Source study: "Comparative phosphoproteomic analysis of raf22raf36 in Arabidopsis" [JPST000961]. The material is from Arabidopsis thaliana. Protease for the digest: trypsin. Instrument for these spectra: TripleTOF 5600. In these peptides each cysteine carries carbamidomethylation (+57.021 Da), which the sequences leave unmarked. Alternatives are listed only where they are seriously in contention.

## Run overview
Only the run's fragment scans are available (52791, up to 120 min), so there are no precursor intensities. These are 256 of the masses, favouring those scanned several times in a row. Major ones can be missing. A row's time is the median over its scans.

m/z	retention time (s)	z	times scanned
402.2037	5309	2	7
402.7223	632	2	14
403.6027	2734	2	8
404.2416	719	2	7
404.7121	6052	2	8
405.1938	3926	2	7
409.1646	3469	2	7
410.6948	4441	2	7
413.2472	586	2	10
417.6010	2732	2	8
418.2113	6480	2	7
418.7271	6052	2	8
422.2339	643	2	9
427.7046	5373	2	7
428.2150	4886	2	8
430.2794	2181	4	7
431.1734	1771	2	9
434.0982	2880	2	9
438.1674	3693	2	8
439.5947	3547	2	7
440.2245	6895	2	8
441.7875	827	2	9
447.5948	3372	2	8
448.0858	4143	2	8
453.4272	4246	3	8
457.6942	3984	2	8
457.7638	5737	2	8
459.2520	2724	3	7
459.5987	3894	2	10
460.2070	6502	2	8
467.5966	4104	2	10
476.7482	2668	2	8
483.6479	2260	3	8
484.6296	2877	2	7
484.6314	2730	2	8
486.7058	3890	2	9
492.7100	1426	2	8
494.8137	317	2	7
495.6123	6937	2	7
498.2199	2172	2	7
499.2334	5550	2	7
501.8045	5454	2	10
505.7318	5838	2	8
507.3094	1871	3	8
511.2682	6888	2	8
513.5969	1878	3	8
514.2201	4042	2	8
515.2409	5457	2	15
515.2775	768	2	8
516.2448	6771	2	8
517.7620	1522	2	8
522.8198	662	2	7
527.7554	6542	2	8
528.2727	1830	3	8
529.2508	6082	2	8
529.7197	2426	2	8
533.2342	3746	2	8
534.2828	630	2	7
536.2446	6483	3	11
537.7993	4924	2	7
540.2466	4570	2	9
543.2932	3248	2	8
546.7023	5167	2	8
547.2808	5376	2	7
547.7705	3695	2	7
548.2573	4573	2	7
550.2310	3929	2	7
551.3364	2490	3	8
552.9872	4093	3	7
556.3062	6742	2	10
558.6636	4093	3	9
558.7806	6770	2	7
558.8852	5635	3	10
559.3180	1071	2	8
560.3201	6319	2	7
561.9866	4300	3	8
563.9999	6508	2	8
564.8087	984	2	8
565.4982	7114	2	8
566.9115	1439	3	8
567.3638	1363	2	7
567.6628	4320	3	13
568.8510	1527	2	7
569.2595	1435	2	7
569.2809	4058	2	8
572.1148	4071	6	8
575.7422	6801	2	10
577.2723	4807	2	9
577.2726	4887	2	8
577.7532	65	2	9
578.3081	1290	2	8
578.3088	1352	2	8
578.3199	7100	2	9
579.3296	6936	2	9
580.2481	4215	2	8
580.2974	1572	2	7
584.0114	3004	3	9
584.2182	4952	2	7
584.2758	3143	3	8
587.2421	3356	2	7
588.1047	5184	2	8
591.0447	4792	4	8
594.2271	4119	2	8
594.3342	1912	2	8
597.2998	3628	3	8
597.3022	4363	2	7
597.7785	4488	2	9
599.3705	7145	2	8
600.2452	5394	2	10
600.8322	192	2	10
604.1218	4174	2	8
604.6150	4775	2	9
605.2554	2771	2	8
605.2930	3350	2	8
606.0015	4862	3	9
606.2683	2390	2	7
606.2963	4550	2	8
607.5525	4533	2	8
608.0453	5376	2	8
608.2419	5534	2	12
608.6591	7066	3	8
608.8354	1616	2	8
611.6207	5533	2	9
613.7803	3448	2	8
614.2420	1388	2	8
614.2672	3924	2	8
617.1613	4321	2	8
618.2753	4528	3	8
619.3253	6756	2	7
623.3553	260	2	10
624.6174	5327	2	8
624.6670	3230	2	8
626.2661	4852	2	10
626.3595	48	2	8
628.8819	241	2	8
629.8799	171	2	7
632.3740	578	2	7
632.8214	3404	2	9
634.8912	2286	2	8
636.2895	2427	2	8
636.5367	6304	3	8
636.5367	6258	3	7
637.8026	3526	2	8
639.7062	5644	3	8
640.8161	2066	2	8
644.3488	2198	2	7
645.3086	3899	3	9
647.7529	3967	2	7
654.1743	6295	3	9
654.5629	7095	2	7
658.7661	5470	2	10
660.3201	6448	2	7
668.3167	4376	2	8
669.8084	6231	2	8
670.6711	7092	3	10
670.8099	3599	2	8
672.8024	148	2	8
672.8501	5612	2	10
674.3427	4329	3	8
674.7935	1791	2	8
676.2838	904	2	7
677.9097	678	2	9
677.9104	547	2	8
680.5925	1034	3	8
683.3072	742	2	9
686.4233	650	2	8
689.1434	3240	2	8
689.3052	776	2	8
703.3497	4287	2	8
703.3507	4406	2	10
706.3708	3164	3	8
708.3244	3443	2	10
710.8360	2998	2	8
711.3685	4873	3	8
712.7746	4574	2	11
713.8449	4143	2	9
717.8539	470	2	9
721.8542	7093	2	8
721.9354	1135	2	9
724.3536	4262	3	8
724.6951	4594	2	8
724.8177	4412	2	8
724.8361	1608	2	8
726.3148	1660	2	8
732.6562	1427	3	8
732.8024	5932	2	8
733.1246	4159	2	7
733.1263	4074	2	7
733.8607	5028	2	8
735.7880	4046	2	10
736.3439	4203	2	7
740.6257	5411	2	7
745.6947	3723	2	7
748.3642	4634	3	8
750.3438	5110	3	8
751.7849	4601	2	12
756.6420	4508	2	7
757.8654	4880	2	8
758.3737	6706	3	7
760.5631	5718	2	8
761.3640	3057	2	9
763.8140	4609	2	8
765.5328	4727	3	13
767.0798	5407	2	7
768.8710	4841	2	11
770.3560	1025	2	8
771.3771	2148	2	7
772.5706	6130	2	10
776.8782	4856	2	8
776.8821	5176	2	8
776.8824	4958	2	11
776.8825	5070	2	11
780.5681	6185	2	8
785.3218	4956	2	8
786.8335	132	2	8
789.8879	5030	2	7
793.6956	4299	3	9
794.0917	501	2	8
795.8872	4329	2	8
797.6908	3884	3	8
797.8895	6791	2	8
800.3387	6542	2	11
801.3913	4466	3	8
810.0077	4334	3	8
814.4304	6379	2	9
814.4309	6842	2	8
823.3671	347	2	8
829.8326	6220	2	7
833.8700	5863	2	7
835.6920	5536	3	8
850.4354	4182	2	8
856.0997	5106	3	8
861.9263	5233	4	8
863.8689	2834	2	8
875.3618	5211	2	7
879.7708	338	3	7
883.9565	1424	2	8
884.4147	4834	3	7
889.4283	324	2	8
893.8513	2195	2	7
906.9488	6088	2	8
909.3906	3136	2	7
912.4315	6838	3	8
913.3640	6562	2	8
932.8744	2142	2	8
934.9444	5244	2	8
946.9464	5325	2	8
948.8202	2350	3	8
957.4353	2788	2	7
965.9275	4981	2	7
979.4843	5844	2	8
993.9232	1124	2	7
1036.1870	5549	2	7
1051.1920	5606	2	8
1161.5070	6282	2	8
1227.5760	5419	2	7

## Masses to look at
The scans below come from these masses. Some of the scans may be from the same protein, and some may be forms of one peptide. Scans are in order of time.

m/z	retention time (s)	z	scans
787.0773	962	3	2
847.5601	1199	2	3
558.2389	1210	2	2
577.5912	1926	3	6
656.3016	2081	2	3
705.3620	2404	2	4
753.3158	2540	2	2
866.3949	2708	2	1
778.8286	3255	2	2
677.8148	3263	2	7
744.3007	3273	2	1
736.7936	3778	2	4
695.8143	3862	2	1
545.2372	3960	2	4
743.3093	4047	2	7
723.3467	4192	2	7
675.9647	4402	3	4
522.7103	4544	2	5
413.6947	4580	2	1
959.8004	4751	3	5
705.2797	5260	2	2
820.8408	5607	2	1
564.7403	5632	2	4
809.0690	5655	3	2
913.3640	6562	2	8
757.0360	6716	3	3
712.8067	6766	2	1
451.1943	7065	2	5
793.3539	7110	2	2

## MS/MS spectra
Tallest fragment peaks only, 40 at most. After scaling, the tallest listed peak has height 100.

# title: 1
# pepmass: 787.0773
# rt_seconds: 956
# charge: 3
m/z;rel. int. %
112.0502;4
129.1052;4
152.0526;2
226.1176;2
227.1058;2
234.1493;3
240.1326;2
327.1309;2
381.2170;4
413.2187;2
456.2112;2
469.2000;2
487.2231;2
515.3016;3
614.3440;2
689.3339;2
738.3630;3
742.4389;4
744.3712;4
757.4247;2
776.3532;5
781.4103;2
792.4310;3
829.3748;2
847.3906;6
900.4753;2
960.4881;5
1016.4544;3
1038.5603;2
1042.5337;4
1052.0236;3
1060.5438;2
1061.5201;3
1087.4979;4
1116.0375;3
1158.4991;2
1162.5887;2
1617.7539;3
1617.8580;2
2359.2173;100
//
Peaks accounted for: {"2359.2173": "parent", "847.3906": "y7", "776.3532": "y6", "960.4881": "y8", "744.3712": "y19+++", "742.4389": "b6", "1061.5201": "y9", "1052.0236": "y18++", "1617.7539": "y14", "792.4310": "b14++", "1162.5887": "y10", "413.2187": "y3", "614.3440": "b5", "829.3748": "y7-H2O", "781.4103": "parent-NH3+++", "689.3339": "y5", "900.4753": "b16++"}
Best hit: KKEEVKPQETTTLASEFEHK (99%)

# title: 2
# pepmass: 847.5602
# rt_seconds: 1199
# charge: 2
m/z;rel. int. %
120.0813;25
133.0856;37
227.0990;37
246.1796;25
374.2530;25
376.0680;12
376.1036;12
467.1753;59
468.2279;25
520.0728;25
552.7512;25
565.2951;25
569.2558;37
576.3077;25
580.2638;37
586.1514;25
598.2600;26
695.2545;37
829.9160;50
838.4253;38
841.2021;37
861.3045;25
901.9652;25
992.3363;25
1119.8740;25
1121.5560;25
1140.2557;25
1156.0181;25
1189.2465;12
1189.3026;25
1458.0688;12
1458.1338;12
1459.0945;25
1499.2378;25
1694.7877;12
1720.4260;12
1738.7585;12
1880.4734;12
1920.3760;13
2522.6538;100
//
Peaks accounted for: nothing assigned
Best hit: not identified

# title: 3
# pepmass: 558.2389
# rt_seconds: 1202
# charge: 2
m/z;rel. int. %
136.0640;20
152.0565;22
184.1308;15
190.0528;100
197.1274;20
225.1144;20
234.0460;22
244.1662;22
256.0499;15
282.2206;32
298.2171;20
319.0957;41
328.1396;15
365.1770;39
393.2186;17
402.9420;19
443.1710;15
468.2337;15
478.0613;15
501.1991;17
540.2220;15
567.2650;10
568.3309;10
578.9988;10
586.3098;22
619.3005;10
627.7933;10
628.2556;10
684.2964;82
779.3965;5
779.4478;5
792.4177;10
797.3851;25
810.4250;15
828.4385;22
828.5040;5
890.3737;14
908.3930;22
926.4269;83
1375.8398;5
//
Peaks accounted for: {"190.0528": "b1", "926.4269": "y8", "684.2964": "y6", "319.0957": "b2", "797.3851": "y7", "828.4385": "y8-H3PO4", "244.1662": "y2", "501.1991": "b4-H2O"}
Best hit: (ac)-M(ox)ELSVSS(ph)PK (80%); else (ac)-M(ox)ELSVS(ph)SPK (10%); else (ac)-M(ox)ELS(ph)VSSPK (5%)
Positional isomers that this scan does not fully resolve.

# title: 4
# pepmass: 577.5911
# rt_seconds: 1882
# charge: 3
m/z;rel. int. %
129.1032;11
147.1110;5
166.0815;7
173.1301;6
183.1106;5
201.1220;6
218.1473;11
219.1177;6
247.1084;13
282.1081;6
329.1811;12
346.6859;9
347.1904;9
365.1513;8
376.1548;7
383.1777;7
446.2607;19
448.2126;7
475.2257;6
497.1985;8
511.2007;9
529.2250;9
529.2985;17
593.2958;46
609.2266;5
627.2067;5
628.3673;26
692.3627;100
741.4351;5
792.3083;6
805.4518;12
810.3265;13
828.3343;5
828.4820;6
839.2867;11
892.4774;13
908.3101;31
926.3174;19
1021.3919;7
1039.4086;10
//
Peaks accounted for: {"692.3627": "y6", "593.2958": "y5", "908.3101": "b8-H2O", "628.3673": "y6-CH4SO", "446.2607": "y4", "926.3174": "b8", "529.2985": "y5-CH4SO", "892.4774": "y8", "329.1811": "y3-H2O", "805.4518": "y7", "839.2867": "b7", "129.1032": "y1-H2O", "218.1473": "y2", "1039.4086": "b9", "347.1904": "y3", "529.2250": "b5-H3PO4", "346.6859": "y6++", "511.2007": "b9-H2O++", "1021.3919": "b9-H2O", "376.1548": "internal M(ox)VE", "475.2257": "internal VM(ox)VE", "201.1220": "y2-NH3", "828.4820": "y8-CH4SO", "627.2067": "b5", "828.3343": "b8-H3PO4", "147.1110": "y1"}
Best hit: DDKTS(ph)PDSIVM(ox)VEAK (85%); else DDKT(ph)SPDSIVM(ox)VEAK (15%)
Positional isomers that this scan does not fully resolve.

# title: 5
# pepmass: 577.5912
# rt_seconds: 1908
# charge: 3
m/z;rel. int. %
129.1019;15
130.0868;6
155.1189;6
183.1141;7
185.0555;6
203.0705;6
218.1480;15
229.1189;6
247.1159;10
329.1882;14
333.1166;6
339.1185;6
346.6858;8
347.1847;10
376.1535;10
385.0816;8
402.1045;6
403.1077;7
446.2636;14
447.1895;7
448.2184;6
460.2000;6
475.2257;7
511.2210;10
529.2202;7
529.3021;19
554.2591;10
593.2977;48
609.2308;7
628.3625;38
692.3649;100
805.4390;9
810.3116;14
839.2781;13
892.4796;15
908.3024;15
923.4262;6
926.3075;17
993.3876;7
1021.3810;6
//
The same precursor as scan 4 and at about the same time. The peaks in common include scan 4's b8, y2, y4, y5, y6, y6++, y7 and y8.
Peaks accounted for: {"692.3649": "y6", "593.2977": "y5", "628.3625": "y6-CH4SO", "926.3075": "b8", "218.1480": "y2", "908.3024": "b8-H2O", "129.1019": "y1-H2O", "892.4796": "y8", "446.2636": "y4", "329.1882": "y3-H2O", "839.2781": "b7", "376.1535": "internal M(ox)VE", "805.4390": "y7", "346.6858": "y6++", "529.2202": "b5-H3PO4", "447.1895": "internal M(ox)VEA", "460.2000": "b4", "1021.3810": "b9-H2O", "130.0868": "y1-NH3", "229.1189": "internal VE"}
Best hit: DDKTS(ph)PDSIVM(ox)VEAK (95%)

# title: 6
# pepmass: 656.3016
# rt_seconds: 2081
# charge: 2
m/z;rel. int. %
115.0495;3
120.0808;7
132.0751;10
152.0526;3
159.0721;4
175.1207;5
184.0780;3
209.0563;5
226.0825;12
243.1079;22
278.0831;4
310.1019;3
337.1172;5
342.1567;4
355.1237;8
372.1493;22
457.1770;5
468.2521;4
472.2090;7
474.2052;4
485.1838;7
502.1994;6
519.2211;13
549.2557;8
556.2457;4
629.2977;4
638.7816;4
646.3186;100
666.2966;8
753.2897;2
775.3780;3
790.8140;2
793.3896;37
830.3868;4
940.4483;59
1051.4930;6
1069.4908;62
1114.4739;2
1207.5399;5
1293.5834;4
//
Peaks accounted for: {"646.3186": "y6", "1069.4908": "y9", "940.4483": "y8", "793.3896": "y7", "243.1079": "b2", "372.1493": "b3", "519.2211": "b4", "226.0825": "b2-NH3", "666.2966": "b5", "549.2557": "y5", "355.1237": "b3-NH3", "120.0808": "immonium F", "502.1994": "b4-NH3", "1051.4930": "y9-H2O", "175.1207": "y1", "629.2977": "y6-NH3", "775.3780": "y7-H2O"}
Best hit: NQEFFPGTTDR (99%)

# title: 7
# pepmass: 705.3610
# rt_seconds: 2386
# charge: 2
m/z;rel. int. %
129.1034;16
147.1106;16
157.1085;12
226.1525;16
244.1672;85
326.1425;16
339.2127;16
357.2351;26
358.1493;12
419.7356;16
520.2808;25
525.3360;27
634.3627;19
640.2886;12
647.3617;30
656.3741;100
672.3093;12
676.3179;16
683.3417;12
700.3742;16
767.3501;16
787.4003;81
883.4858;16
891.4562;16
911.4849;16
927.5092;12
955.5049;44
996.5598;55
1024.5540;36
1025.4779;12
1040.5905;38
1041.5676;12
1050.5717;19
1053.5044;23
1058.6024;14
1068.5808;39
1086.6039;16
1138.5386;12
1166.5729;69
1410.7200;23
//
Peaks accounted for: nothing assigned
Best hit: unidentified

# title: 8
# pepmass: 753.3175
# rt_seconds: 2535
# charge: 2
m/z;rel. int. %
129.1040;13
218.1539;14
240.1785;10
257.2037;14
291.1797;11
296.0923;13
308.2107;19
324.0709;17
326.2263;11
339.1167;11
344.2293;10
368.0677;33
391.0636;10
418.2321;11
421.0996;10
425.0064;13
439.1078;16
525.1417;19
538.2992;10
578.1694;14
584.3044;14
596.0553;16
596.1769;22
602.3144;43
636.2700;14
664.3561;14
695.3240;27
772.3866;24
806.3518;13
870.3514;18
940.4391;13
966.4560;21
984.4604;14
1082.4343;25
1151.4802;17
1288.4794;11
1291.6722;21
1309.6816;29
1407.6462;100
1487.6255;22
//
Peaks accounted for: {"602.3144": "y6", "1082.4343": "y10", "772.3866": "y8-H3PO4", "870.3514": "y8", "1151.4802": "y11-H3PO4", "984.4604": "y10-H3PO4", "218.1539": "y2", "584.3044": "y6-H2O", "636.2700": "b5", "806.3518": "b7-H3PO4", "418.2321": "y4", "1288.4794": "b11", "538.2992": "b5-H3PO4"}
Best hit: KKS(ph)PDTS(ph)PSAEAK (95%); else KKS(ph)PDT(ph)SPSAEAK (5%)
Positional isomers that this scan does not fully resolve.

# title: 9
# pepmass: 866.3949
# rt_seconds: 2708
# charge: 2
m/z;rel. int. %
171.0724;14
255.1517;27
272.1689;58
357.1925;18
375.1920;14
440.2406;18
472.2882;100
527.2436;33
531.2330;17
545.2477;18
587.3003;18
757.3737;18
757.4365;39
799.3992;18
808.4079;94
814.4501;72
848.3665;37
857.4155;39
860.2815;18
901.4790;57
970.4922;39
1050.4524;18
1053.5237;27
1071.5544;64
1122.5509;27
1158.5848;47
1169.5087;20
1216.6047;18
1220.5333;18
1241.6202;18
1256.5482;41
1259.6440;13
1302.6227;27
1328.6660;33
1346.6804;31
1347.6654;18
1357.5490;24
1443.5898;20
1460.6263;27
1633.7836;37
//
Peaks accounted for: {"472.2882": "y4", "814.4501": "y8", "1071.5544": "y11-H3PO4", "272.1689": "y2", "901.4790": "y9", "1158.5848": "y12-H3PO4", "1256.5482": "y12", "970.4922": "y10-H3PO4", "1346.6804": "y14-H3PO4", "1460.6263": "b15", "1169.5087": "y11", "545.2477": "b6-H2O", "1050.4524": "y10-H2O", "375.1920": "b4", "1259.6440": "y13-H3PO4"}
Best hit: TSVSTSTS(ph)SGGLDSLPR (95%)

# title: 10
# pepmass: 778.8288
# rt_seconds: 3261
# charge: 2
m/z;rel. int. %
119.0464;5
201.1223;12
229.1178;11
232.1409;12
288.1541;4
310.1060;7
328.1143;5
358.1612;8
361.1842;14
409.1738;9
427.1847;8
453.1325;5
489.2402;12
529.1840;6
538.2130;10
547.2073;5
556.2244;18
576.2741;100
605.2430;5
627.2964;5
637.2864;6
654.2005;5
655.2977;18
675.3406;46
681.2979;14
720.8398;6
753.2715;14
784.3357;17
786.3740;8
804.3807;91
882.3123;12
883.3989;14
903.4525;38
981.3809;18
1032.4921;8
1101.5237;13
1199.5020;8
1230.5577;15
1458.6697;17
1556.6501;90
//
Peaks accounted for: {"576.2741": "y5", "804.3807": "y7", "1556.6501": "parent", "675.3406": "y6", "903.4525": "y8", "556.2244": "b5-H3PO4", "981.3809": "b8", "655.2977": "b6-H3PO4", "784.3357": "b7-H3PO4", "1230.5577": "y11-H3PO4", "883.3989": "b8-H3PO4", "753.2715": "b6", "361.1842": "y3", "1101.5237": "y10-H3PO4", "232.1409": "y2", "489.2402": "y4", "882.3123": "b7", "201.1223": "a2", "229.1178": "b2", "427.1847": "b4-H3PO4", "1199.5020": "y10", "786.3740": "y7-H2O", "1032.4921": "y9", "358.1612": "b3", "654.2005": "b5"}
Best hit: DIES(ph)EVEVSQEGR (99%)

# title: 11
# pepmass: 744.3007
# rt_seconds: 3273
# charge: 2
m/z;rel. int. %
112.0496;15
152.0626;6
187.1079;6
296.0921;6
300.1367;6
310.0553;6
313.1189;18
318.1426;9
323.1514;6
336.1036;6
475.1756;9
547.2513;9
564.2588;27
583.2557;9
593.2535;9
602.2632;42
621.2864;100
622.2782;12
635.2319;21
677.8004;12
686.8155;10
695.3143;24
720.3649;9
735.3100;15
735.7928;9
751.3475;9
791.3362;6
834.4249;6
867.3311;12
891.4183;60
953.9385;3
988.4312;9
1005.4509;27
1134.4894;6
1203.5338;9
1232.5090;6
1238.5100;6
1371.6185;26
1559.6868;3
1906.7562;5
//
Peaks accounted for: {"621.2864": "y6", "891.4183": "y9", "602.2632": "y12-H3PO4++", "564.2588": "y5", "1005.4509": "y10", "695.3143": "parent-H3PO4++", "735.3100": "parent-H2O++", "867.3311": "b8", "988.4312": "y10-NH3", "720.3649": "y7", "735.7928": "parent-NH3++", "1203.5338": "y12-H3PO4", "187.1079": "b2", "1134.4894": "y11"}
Best hit: VSS(ph)ENGNVGSDNTK (98%)

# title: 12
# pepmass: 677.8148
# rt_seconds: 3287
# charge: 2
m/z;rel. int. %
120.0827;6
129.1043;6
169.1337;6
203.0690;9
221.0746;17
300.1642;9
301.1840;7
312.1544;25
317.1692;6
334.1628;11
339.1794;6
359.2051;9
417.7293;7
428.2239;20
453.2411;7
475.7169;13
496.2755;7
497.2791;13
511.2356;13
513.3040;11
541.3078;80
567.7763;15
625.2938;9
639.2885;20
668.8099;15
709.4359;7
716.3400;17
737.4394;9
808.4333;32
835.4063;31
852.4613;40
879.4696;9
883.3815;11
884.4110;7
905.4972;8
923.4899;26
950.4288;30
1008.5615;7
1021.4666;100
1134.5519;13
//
Peaks accounted for: {"1021.4666": "b9", "541.3078": "b5-H3PO4", "852.4613": "b8-H3PO4", "835.4063": "b7", "950.4288": "b8", "923.4899": "b9-H3PO4", "312.1544": "internal PVD", "428.2239": "b4-H3PO4", "639.2885": "b5", "221.0746": "y2", "716.3400": "y7", "567.7763": "b10++", "668.8099": "parent-H2O++", "1134.5519": "b10", "511.2356": "b9++", "475.7169": "b8++", "334.1628": "y3", "737.4394": "b7-H3PO4", "203.0690": "y2-H2O", "625.2938": "b11++", "359.2051": "b3", "496.2755": "internal PVDAI"}
Best hit: RTTS(ph)LPVDAIDS (85%); else RTT(ph)SLPVDAIDS (5%); else RT(ph)TSLPVDAIDS (5%)
Positional isomers that this scan does not fully resolve.

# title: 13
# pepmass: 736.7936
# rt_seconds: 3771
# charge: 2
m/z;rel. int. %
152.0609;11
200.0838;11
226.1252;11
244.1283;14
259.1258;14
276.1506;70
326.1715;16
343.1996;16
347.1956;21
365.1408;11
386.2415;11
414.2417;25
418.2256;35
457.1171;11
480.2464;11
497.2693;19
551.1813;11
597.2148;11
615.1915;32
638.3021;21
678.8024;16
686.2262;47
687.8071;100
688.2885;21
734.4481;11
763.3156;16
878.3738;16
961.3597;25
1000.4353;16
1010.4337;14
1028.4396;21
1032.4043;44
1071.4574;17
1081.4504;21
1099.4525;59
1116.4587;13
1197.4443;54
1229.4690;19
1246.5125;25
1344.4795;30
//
Peaks accounted for: {"687.8071": "parent-H3PO4++", "276.1506": "y2", "1099.4525": "b11-H3PO4", "1197.4443": "b11", "1032.4043": "y10-H3PO4", "418.2256": "y4", "1344.4795": "y12", "414.2417": "b4", "961.3597": "y9-H3PO4", "1246.5125": "y12-H3PO4", "347.1956": "y3", "1028.4396": "b10-H3PO4", "497.2693": "b5-H3PO4", "1229.4690": "y11", "326.1715": "b3-NH3", "343.1996": "b3", "763.3156": "y7", "244.1283": "b2", "259.1258": "y2-NH3", "386.2415": "a4"}
Best hit: KDVAT(ph)DDDDAAKE (99%)

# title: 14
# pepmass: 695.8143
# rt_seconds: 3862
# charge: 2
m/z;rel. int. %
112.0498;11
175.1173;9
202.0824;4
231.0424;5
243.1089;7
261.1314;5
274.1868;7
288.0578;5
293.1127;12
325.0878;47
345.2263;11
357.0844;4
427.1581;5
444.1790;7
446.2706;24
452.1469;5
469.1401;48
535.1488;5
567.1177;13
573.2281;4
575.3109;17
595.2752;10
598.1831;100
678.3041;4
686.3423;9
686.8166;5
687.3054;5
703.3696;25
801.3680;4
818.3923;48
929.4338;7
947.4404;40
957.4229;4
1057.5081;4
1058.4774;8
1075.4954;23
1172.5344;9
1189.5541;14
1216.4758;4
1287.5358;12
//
Peaks accounted for: {"818.3923": "y7", "947.4404": "y8", "703.3696": "y6", "446.2706": "y4", "1075.4954": "y9", "575.3109": "y5", "1189.5541": "y10", "345.2263": "y3", "595.2752": "y10++", "686.3423": "y6-NH3", "175.1173": "y1", "1172.5344": "y10-NH3", "1058.4774": "y9-NH3", "444.1790": "b4", "274.1868": "y2", "243.1089": "internal NQ", "929.4338": "y8-H2O", "687.3054": "parent-NH3++", "427.1581": "b4-NH3", "686.8166": "parent-H2O++", "573.2281": "b5", "801.3680": "y7-NH3", "1057.5081": "y9-H2O", "202.0824": "b2"}
Best hit: NSNQEDQETAVR (99%)

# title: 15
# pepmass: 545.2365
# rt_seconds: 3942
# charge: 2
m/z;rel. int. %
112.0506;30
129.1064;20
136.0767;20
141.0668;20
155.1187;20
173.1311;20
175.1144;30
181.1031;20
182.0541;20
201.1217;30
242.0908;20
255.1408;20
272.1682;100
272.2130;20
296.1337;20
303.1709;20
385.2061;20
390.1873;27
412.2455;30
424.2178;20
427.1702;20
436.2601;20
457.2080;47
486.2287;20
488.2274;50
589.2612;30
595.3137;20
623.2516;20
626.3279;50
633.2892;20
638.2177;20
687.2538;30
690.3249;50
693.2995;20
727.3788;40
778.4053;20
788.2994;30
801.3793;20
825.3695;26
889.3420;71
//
Peaks accounted for: {"272.1682": "y2", "889.3420": "y7", "488.2274": "y4-H3PO4", "690.3249": "y6-H3PO4", "175.1144": "y1", "201.1217": "b2", "589.2612": "y5-H3PO4", "687.2538": "y5", "788.2994": "y6", "173.1311": "a2", "255.1408": "y2-NH3", "385.2061": "b4-H2O", "623.2516": "y5-CH4SO", "633.2892": "b6-H2O"}
Best hit: LSTTTM(ox)S(ph)PR (98%)

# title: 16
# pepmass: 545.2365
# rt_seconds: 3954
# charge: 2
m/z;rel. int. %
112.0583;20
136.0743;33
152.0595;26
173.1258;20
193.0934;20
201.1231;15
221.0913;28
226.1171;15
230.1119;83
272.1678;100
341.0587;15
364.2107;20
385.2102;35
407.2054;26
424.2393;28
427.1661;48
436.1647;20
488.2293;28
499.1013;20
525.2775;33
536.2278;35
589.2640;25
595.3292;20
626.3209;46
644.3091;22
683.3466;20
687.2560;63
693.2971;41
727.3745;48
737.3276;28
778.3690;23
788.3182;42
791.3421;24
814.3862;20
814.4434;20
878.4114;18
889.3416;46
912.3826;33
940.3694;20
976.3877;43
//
Same precursor as scan 15 and at about the same time. Shared peaks include that scan's b2, y2, y5 and y7.
Peaks accounted for: {"272.1678": "y2", "687.2560": "y5", "889.3416": "y7", "976.3877": "y8", "385.2102": "b4-H2O", "536.2278": "parent-H2O++", "912.3826": "y8-CH4SO", "488.2293": "y4-H3PO4", "173.1258": "a2", "436.1647": "y7-H2O++", "878.4114": "y8-H3PO4", "201.1231": "b2"}
Best hit: LSTTTM(ox)S(ph)PR (95%)

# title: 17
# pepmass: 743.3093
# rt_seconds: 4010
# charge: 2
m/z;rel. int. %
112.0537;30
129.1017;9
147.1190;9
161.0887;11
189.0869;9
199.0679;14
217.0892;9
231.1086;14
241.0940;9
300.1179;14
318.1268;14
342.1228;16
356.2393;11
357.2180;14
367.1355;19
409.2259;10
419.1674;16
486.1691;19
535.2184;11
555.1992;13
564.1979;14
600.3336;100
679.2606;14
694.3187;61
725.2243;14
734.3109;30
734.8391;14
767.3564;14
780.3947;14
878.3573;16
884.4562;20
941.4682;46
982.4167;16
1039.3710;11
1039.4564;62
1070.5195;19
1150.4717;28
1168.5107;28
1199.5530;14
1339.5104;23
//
Peaks accounted for: {"600.3336": "y5", "1039.4564": "y9", "694.3187": "parent-H3PO4++", "941.4682": "y9-H3PO4", "734.3109": "parent-H2O++", "1150.4717": "y10-H2O", "1168.5107": "y10", "1339.5104": "b12", "884.4562": "y8-H3PO4", "1070.5195": "y10-H3PO4", "878.3573": "y7-NH3", "982.4167": "y8", "300.1179": "b3-H2O", "318.1268": "b3", "357.2180": "y3-NH3", "1199.5530": "y11-H3PO4", "129.1017": "y1-H2O", "189.0869": "b2"}
Best hit: TSEEGSQS(ph)PEQVK (85%); else TSEEGS(ph)QSPEQVK (10%)
Positional isomers that this scan does not fully resolve.

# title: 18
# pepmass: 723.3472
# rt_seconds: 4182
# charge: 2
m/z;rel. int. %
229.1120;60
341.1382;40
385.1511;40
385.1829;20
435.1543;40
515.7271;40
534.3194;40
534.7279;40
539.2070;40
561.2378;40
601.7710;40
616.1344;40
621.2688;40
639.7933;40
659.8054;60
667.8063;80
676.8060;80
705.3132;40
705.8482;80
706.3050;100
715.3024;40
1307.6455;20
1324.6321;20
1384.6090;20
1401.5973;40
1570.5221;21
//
Peaks accounted for: nothing assigned
Best hit: no reliable match

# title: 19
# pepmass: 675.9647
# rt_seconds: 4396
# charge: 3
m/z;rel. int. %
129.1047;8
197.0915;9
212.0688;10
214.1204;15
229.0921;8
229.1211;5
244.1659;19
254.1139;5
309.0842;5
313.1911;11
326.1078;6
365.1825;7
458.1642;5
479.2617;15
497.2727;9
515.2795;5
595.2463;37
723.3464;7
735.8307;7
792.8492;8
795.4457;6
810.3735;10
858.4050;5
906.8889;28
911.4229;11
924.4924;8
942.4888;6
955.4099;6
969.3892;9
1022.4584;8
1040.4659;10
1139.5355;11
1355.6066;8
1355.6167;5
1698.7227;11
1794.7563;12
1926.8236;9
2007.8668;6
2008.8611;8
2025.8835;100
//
Peaks accounted for: {"2025.8835": "parent", "595.2463": "y5", "906.8889": "y16++", "244.1659": "y2", "214.1204": "b2", "1794.7563": "y16-H2O", "911.4229": "y8", "313.1911": "y3-H3PO4", "1698.7227": "y15", "1139.5355": "y10", "810.3735": "y7", "1040.4659": "y9", "197.0915": "b2-NH3", "1926.8236": "y17", "497.2727": "y5-H3PO4", "969.3892": "b9-NH3", "792.8492": "y14++", "1355.6066": "y12", "1022.4584": "y9-H2O", "229.0921": "internal NN", "735.8307": "y13++", "723.3464": "y6", "942.4888": "y9-H3PO4", "955.4099": "y17-NH3++", "458.1642": "internal NNND"}
Best hit: VNNNNDSEVETSKPSS(ph)PK (95%)

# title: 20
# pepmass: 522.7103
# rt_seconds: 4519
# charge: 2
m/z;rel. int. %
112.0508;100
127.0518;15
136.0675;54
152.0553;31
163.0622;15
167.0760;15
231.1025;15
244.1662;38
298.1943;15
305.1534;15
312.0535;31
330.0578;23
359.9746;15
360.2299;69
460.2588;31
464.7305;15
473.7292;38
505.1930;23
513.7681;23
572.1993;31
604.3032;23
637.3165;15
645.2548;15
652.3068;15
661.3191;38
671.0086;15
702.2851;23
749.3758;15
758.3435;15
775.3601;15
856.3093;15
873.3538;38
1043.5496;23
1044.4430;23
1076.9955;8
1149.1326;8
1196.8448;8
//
Peaks accounted for: {"244.1662": "y2", "473.7292": "parent-H3PO4++", "661.3191": "y7-H3PO4", "873.3538": "y8", "460.2588": "y4-H3PO4", "604.3032": "y6-H3PO4", "702.2851": "y6", "645.2548": "y5", "775.3601": "y8-H3PO4", "856.3093": "y8-NH3"}
Best hit: GNNGGSFS(ph)PK (95%)

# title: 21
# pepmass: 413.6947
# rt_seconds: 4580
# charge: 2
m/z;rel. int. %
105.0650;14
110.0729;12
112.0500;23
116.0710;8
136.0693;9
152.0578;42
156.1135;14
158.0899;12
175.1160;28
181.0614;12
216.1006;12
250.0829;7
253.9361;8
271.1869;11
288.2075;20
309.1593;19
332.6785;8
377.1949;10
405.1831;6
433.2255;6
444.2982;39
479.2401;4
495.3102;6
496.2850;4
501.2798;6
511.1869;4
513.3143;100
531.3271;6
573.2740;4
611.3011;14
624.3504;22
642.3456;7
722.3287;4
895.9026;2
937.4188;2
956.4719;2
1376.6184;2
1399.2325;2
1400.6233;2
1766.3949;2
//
Peaks accounted for: {"513.3143": "y5-H3PO4", "444.2982": "y4", "288.2075": "y2", "611.3011": "y5", "216.1006": "b2", "405.1831": "parent-NH3++", "722.3287": "y6-NH3"}
Best hit: SQS(ph)GVLR (98%)

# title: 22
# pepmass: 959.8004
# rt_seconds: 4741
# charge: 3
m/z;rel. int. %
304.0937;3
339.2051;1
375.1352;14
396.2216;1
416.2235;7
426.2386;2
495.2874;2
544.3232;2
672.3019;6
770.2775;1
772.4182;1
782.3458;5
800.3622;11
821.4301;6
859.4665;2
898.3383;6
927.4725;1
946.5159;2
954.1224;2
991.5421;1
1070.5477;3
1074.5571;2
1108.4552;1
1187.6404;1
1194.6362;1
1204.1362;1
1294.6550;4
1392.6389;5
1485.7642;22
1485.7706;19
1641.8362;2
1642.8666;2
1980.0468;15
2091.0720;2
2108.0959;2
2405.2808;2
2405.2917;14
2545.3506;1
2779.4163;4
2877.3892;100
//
Peaks accounted for: {"2877.3892": "parent", "1485.7642": "y15", "1980.0468": "y20", "375.1352": "b4-H3PO4", "800.3622": "b8-H3PO4", "416.2235": "y4", "821.4301": "y17++", "898.3383": "b8", "672.3019": "b7-H3PO4", "1392.6389": "b13", "1294.6550": "b13-H3PO4", "304.0937": "b3-H3PO4", "1074.5571": "y10", "2108.0959": "y21", "859.4665": "y8", "544.3232": "y5", "954.1224": "parent-NH3+++", "2091.0720": "y21-NH3", "1641.8362": "y17", "2405.2808": "y24", "396.2216": "internal PLQG", "1108.4552": "b10", "2545.3506": "y26-H2O", "339.2051": "internal LQP", "770.2775": "b7", "772.4182": "y7", "1187.6404": "y11", "1194.6362": "y24-NH3++"}
Best hit: S(ph)M(ox)SAPSLQPLQGVPSGGLQSSEVKPSGR (50%); else SM(ox)S(ph)APSLQPLQGVPSGGLQSSEVKPSGR (35%)
Positional isomers that this scan does not fully resolve.

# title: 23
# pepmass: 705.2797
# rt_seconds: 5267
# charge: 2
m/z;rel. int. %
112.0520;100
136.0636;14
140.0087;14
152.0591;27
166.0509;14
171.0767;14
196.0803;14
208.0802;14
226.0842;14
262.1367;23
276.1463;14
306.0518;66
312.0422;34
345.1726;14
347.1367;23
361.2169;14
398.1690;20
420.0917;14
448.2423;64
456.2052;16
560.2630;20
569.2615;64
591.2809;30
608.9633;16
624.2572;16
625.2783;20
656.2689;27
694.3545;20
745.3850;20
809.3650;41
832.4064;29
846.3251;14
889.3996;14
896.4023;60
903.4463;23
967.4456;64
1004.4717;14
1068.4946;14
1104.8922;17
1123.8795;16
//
Peaks accounted for: {"967.4456": "y9", "448.2423": "y4", "569.2615": "y11-H3PO4++", "896.4023": "y8", "809.3650": "y7", "832.4064": "y8-CH4SO", "262.1367": "y2", "903.4463": "y9-CH4SO", "694.3545": "y6", "1068.4946": "y10"}
Best hit: SSS(ph)TASDM(ox)VSVDK (55%); else S(ph)SSTASDM(ox)VSVDK (30%); else SS(ph)STASDM(ox)VSVDK (15%)
Positional isomers that this scan does not fully resolve.

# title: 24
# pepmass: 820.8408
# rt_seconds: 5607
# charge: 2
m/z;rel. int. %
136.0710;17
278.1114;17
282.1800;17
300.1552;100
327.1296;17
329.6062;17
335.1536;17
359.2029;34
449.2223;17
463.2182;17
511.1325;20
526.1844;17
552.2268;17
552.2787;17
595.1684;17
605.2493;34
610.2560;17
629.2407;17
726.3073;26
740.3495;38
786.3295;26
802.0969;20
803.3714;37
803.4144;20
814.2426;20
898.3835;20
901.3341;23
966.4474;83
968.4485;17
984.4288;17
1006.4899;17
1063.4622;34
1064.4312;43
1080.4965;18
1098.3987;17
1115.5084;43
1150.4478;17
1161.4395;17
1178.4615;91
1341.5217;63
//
Peaks accounted for: {"300.1552": "b3", "1178.4615": "y9", "966.4474": "y8-H3PO4", "1341.5217": "y10", "803.3714": "y7-H3PO4", "359.2029": "y3", "278.1114": "internal YN", "463.2182": "b4", "1161.4395": "y9-NH3"}
Best hit: (ac)-SGLYNYNNFS(ph)PSR (90%)

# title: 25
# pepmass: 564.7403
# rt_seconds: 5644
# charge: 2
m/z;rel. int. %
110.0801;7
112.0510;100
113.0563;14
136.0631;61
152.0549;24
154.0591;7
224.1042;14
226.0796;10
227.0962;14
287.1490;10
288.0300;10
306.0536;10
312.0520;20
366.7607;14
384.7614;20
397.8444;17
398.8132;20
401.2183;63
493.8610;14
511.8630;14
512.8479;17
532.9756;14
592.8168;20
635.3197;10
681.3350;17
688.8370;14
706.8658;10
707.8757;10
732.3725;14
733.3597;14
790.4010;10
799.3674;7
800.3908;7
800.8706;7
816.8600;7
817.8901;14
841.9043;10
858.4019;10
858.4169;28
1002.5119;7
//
Peaks accounted for: {"401.2183": "y3", "858.4169": "y8-H3PO4", "732.3725": "y6", "635.3197": "y5"}
Best hit: ATS(ph)GPAYPER (80%); else AT(ph)SGPAYPER (10%)
Positional isomers that this scan does not fully resolve.

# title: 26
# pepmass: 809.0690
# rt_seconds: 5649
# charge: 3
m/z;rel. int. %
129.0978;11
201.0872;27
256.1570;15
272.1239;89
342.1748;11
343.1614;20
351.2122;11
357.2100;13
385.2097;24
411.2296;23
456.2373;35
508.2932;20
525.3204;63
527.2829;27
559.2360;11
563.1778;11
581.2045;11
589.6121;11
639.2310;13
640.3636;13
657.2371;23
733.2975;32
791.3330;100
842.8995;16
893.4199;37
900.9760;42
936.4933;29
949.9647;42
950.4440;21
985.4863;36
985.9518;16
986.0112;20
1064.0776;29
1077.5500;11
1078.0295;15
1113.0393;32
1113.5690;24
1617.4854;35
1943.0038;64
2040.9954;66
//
Peaks accounted for: {"272.1239": "b3", "2040.9954": "y19", "1943.0038": "y19-H3PO4", "525.3204": "y4", "949.9647": "y17++", "900.9760": "y17-H3PO4++", "893.4199": "y16++", "985.4863": "y18++", "456.2373": "b5", "1113.0393": "y21++", "936.4933": "y18-H3PO4++", "1064.0776": "y21-H3PO4++", "527.2829": "b6", "201.0872": "b2", "385.2097": "b4", "508.2932": "y4-NH3", "842.8995": "y15++", "640.3636": "b7", "1077.5500": "y20++", "351.2122": "internal PPR"}
Best hit: AEALAALTSAFNSSPSSKS(ph)PPRR (35%); else AEALAALTSAFNSS(ph)PSSKSPPRR (20%); else AEALAALTSAFNSSPSS(ph)KSPPRR (10%); else AEALAALTS(ph)AFNSSPSSKSPPRR (10%)
Positional isomers that this scan does not fully resolve.

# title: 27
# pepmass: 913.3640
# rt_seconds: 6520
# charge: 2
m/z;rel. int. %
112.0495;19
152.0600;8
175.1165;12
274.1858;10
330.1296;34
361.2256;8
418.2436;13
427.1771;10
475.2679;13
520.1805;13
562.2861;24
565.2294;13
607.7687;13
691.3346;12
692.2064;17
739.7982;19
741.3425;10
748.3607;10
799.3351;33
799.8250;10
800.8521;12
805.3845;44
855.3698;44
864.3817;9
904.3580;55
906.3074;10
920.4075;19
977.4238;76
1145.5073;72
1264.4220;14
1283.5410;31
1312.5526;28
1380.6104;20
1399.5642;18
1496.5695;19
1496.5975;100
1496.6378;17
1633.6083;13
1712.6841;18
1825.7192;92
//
Peaks accounted for: {"1496.5975": "y16", "1825.7192": "parent", "977.4238": "y11", "1145.5073": "y13", "904.3580": "parent-H2O++", "805.3845": "y9", "330.1296": "b3", "799.3351": "y17++", "562.2861": "y6", "739.7982": "y16-H2O++", "920.4075": "y10", "1712.6841": "y18", "1399.5642": "y15", "1264.4220": "b13", "418.2436": "y4", "475.2679": "y5", "607.7687": "y14-H3PO4++", "1633.6083": "b18-H2O", "520.1805": "internal PSS(ph)PA", "175.1165": "y1", "691.3346": "y7", "748.3607": "y8", "274.1858": "y2", "427.1771": "b4", "906.3074": "b9", "864.3817": "parent-H3PO4++", "361.2256": "y3"}
Best hit: (ac)-ADTPSS(ph)PAGDGGESGGSVR (95%)

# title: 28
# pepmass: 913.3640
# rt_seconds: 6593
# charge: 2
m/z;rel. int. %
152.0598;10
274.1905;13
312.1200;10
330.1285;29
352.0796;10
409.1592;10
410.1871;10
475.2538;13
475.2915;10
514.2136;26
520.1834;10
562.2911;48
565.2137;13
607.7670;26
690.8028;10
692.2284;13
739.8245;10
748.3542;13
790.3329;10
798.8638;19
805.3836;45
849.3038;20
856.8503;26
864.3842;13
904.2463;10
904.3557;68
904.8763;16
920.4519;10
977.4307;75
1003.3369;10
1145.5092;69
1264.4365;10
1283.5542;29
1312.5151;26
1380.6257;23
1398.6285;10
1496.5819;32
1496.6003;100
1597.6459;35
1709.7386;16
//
Same precursor as scan 27. Shared peaks include scan 27's b13, y2, y6, y8, y9, y11, y13 and y16.
Peaks accounted for: {"1496.6003": "y16", "977.4307": "y11", "1145.5092": "y13", "904.3557": "parent-H2O++", "562.2911": "y6", "805.3836": "y9", "1597.6459": "y17", "330.1285": "b3", "856.8503": "y18++", "1312.5151": "y14", "514.2136": "b5", "607.7670": "y14-H3PO4++", "849.3038": "b8", "274.1905": "y2", "475.2538": "y5", "748.3542": "y8", "864.3842": "parent-H3PO4++", "1003.3369": "b10-H2O", "312.1200": "b3-H2O", "520.1834": "internal PSS(ph)PA", "790.3329": "y17-H2O++", "1264.4365": "b13", "1398.6285": "y16-H3PO4"}
Best hit: (ac)-ADTPSS(ph)PAGDGGESGGSVR (99%)

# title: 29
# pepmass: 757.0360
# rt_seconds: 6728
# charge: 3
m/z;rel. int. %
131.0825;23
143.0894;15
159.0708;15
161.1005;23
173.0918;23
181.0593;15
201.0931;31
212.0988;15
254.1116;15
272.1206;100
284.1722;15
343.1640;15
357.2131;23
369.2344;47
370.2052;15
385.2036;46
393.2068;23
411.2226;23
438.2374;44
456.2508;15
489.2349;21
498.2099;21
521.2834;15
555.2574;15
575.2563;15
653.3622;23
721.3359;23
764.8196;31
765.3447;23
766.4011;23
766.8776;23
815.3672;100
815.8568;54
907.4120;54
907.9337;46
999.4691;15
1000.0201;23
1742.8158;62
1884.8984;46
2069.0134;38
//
Peaks accounted for: {"272.1206": "b3", "815.3672": "y15++", "1742.8158": "y16", "907.4120": "b18++", "385.2036": "b4", "1884.8984": "y18", "438.2374": "b5-H2O", "2069.0134": "y20", "173.0918": "a2", "357.2131": "a4", "653.3622": "y6-H2O", "721.3359": "y13++", "254.1116": "b3-H2O", "456.2508": "b5", "555.2574": "y10++", "999.4691": "b20++"}
Best hit: AEALAALTSAFNSS(ph)PSSKSPPR (35%); else AEALAALTSAFNSSPSSKS(ph)PPR (25%); else AEALAALTSAFNS(ph)SPSSKSPPR (10%); else AEALAALTSAFNSSPS(ph)SKSPPR (10%)
Positional isomers that this scan does not fully resolve.

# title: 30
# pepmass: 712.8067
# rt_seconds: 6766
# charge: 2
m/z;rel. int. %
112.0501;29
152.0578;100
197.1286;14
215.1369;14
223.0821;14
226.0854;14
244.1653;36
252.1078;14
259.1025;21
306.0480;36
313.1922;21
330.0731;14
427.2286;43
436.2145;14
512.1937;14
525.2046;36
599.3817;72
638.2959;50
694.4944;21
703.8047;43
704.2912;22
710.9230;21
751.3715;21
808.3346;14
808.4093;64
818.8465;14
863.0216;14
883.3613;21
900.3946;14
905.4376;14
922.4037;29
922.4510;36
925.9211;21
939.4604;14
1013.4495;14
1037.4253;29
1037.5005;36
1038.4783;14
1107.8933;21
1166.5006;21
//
Peaks accounted for: {"808.4093": "y7", "638.2959": "y5", "703.8047": "parent-H2O++", "427.2286": "y4-H3PO4", "922.4510": "y8", "244.1653": "y2", "525.2046": "y4", "704.2912": "parent-NH3++", "259.1025": "b3", "313.1922": "y3-H3PO4", "751.3715": "y6", "1166.5006": "y10", "900.3946": "b9"}
Best hit: GNSEDNGLINS(ph)PK (98%)

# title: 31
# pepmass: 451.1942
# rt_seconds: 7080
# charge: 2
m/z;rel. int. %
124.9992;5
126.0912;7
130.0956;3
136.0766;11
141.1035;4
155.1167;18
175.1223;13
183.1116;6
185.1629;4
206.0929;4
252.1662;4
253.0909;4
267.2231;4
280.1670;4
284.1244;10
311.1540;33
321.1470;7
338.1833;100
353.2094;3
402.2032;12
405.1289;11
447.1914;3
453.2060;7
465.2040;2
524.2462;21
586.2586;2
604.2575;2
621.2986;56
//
Peaks accounted for: {"338.1833": "y2", "621.2986": "y5", "311.1540": "y5++", "524.2462": "y4", "175.1223": "y1", "402.2032": "parent-H3PO4++", "136.0766": "immonium Y", "284.1244": "internal PAD", "453.2060": "y3", "183.1116": "b2-H3PO4", "280.1670": "b3-H3PO4", "253.0909": "a2", "447.1914": "internal PADY"}
Best hit: S(ph)LPADYR (99%)

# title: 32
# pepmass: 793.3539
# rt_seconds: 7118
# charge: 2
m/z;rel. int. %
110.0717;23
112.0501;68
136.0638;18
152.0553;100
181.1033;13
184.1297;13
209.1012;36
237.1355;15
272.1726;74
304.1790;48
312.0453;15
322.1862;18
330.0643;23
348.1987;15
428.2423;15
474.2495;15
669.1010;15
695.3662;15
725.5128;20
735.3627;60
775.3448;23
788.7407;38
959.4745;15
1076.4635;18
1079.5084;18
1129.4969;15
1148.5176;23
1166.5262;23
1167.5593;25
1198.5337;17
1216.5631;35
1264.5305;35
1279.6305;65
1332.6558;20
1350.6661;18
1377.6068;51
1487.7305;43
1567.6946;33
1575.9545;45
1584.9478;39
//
Peaks accounted for: {"272.1726": "y2", "1279.6305": "y13-H3PO4", "1377.6068": "y13", "304.1790": "b3-H2O", "209.1012": "b2", "1216.5631": "b13-H3PO4", "1264.5305": "y12", "110.0717": "immonium H", "1166.5262": "y12-H3PO4", "1079.5084": "y11-H3PO4", "1350.6661": "y14-H3PO4", "322.1862": "b3", "959.4745": "b10"}
Best hit: HALSTGSFASTSS(ph)PR (80%)

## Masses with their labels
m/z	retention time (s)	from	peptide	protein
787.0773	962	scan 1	KKEEVKPQETTTLASEFEHK	ERD10
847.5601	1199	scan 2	unassigned	-
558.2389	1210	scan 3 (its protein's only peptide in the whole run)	(ac)-M(ox)ELSVSS(ph)PK (site uncertain)	At3g27700 (rests on one peptide)
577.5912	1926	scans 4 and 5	DDKTS(ph)PDSIVM(ox)VEAK	Similarity to heat shock protein (Q9FND5)
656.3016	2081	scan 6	NQEFFPGTTDR	BTR1
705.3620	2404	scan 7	unassigned	-
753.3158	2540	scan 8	KKS(ph)PDTS(ph)PSAEAK (site uncertain)	VLN3
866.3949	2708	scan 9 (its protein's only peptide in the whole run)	TSVSTSTS(ph)SGGLDSLPR	MOR1 (rests on one peptide)
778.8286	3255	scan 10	DIES(ph)EVEVSQEGR	ACBP4
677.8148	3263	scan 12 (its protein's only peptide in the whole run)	RTTS(ph)LPVDAIDS (site uncertain)	WNK1 (rests on one peptide)
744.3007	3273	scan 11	VSS(ph)ENGNVGSDNTK	IQD28
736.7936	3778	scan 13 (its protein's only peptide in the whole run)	KDVAT(ph)DDDDAAKE	MSBP2 (rests on one peptide)
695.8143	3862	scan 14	NSNQEDQETAVR	VLN3
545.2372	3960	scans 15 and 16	LSTTTM(ox)S(ph)PR	IQD28
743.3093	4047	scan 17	TSEEGSQS(ph)PEQVK (site uncertain)	NIG (A0A178V2M7)
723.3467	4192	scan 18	unassigned	-
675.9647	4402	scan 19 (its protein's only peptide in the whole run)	VNNNNDSEVETSKPSS(ph)PK	hypothetical protein (A0A654GBI3) (rests on one peptide)
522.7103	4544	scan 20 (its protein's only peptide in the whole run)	GNNGGSFS(ph)PK	At5g63260 (rests on one peptide)
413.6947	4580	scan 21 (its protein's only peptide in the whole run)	SQS(ph)GVLR	CID10 (rests on one peptide)
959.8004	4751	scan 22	S(ph)M(ox)SAPSLQPLQGVPSGGLQSSEVKPSGR (site uncertain)	NIG (A0A178V2M7)
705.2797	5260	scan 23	SSS(ph)TASDM(ox)VSVDK (site uncertain)	BHLH130
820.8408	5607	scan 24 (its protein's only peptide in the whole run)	(ac)-SGLYNYNNFS(ph)PSR	At3g08620 (rests on one peptide)
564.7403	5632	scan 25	ATS(ph)GPAYPER (site uncertain)	ACBP4
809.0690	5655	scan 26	AEALAALTSAFNSSPSSKS(ph)PPRR (only a guess)	VLN3, if the peptide is right
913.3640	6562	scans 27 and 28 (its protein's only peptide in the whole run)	(ac)-ADTPSS(ph)PAGDGGESGGSVR	NFYB1 (rests on one peptide)
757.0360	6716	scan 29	AEALAALTSAFNSS(ph)PSSKSPPR (only a guess)	VLN3, if the peptide is right
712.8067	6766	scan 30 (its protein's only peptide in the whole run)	GNSEDNGLINS(ph)PK	PMI2 (rests on one peptide)
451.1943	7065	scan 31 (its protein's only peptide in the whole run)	S(ph)LPADYR	VIII-1 (rests on one peptide)
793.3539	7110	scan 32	HALSTGSFASTSS(ph)PR (uncertain)	BRM, if the peptide is right

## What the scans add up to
- Scans 8 and 14: 2 peptides of Villin-3 (VLN3, O81645). These scans cover residues 445-456 and 844-856 of its 965 residues. Scans 26 and 29 may belong here too.
- Scans 10 and 25: 2 peptides of Acyl-CoA-binding domain-containing protein 4 (ACBP4, Q9MA55). These scans cover residues 6-15 and 512-524 of its 668 residues.
- Scans 11, 15 and 16: 2 peptides of Protein IQ-DOMAIN 28 (IQD28, Q8GZ87). These scans cover residues 535-548 and 620-628 of its 664 residues.
- Scans 17 and 22: 2 peptides of NIG (AXX17_At4g15140, A0A178V2M7). These scans cover residues 201-213 and 405-432 of its 602 residues.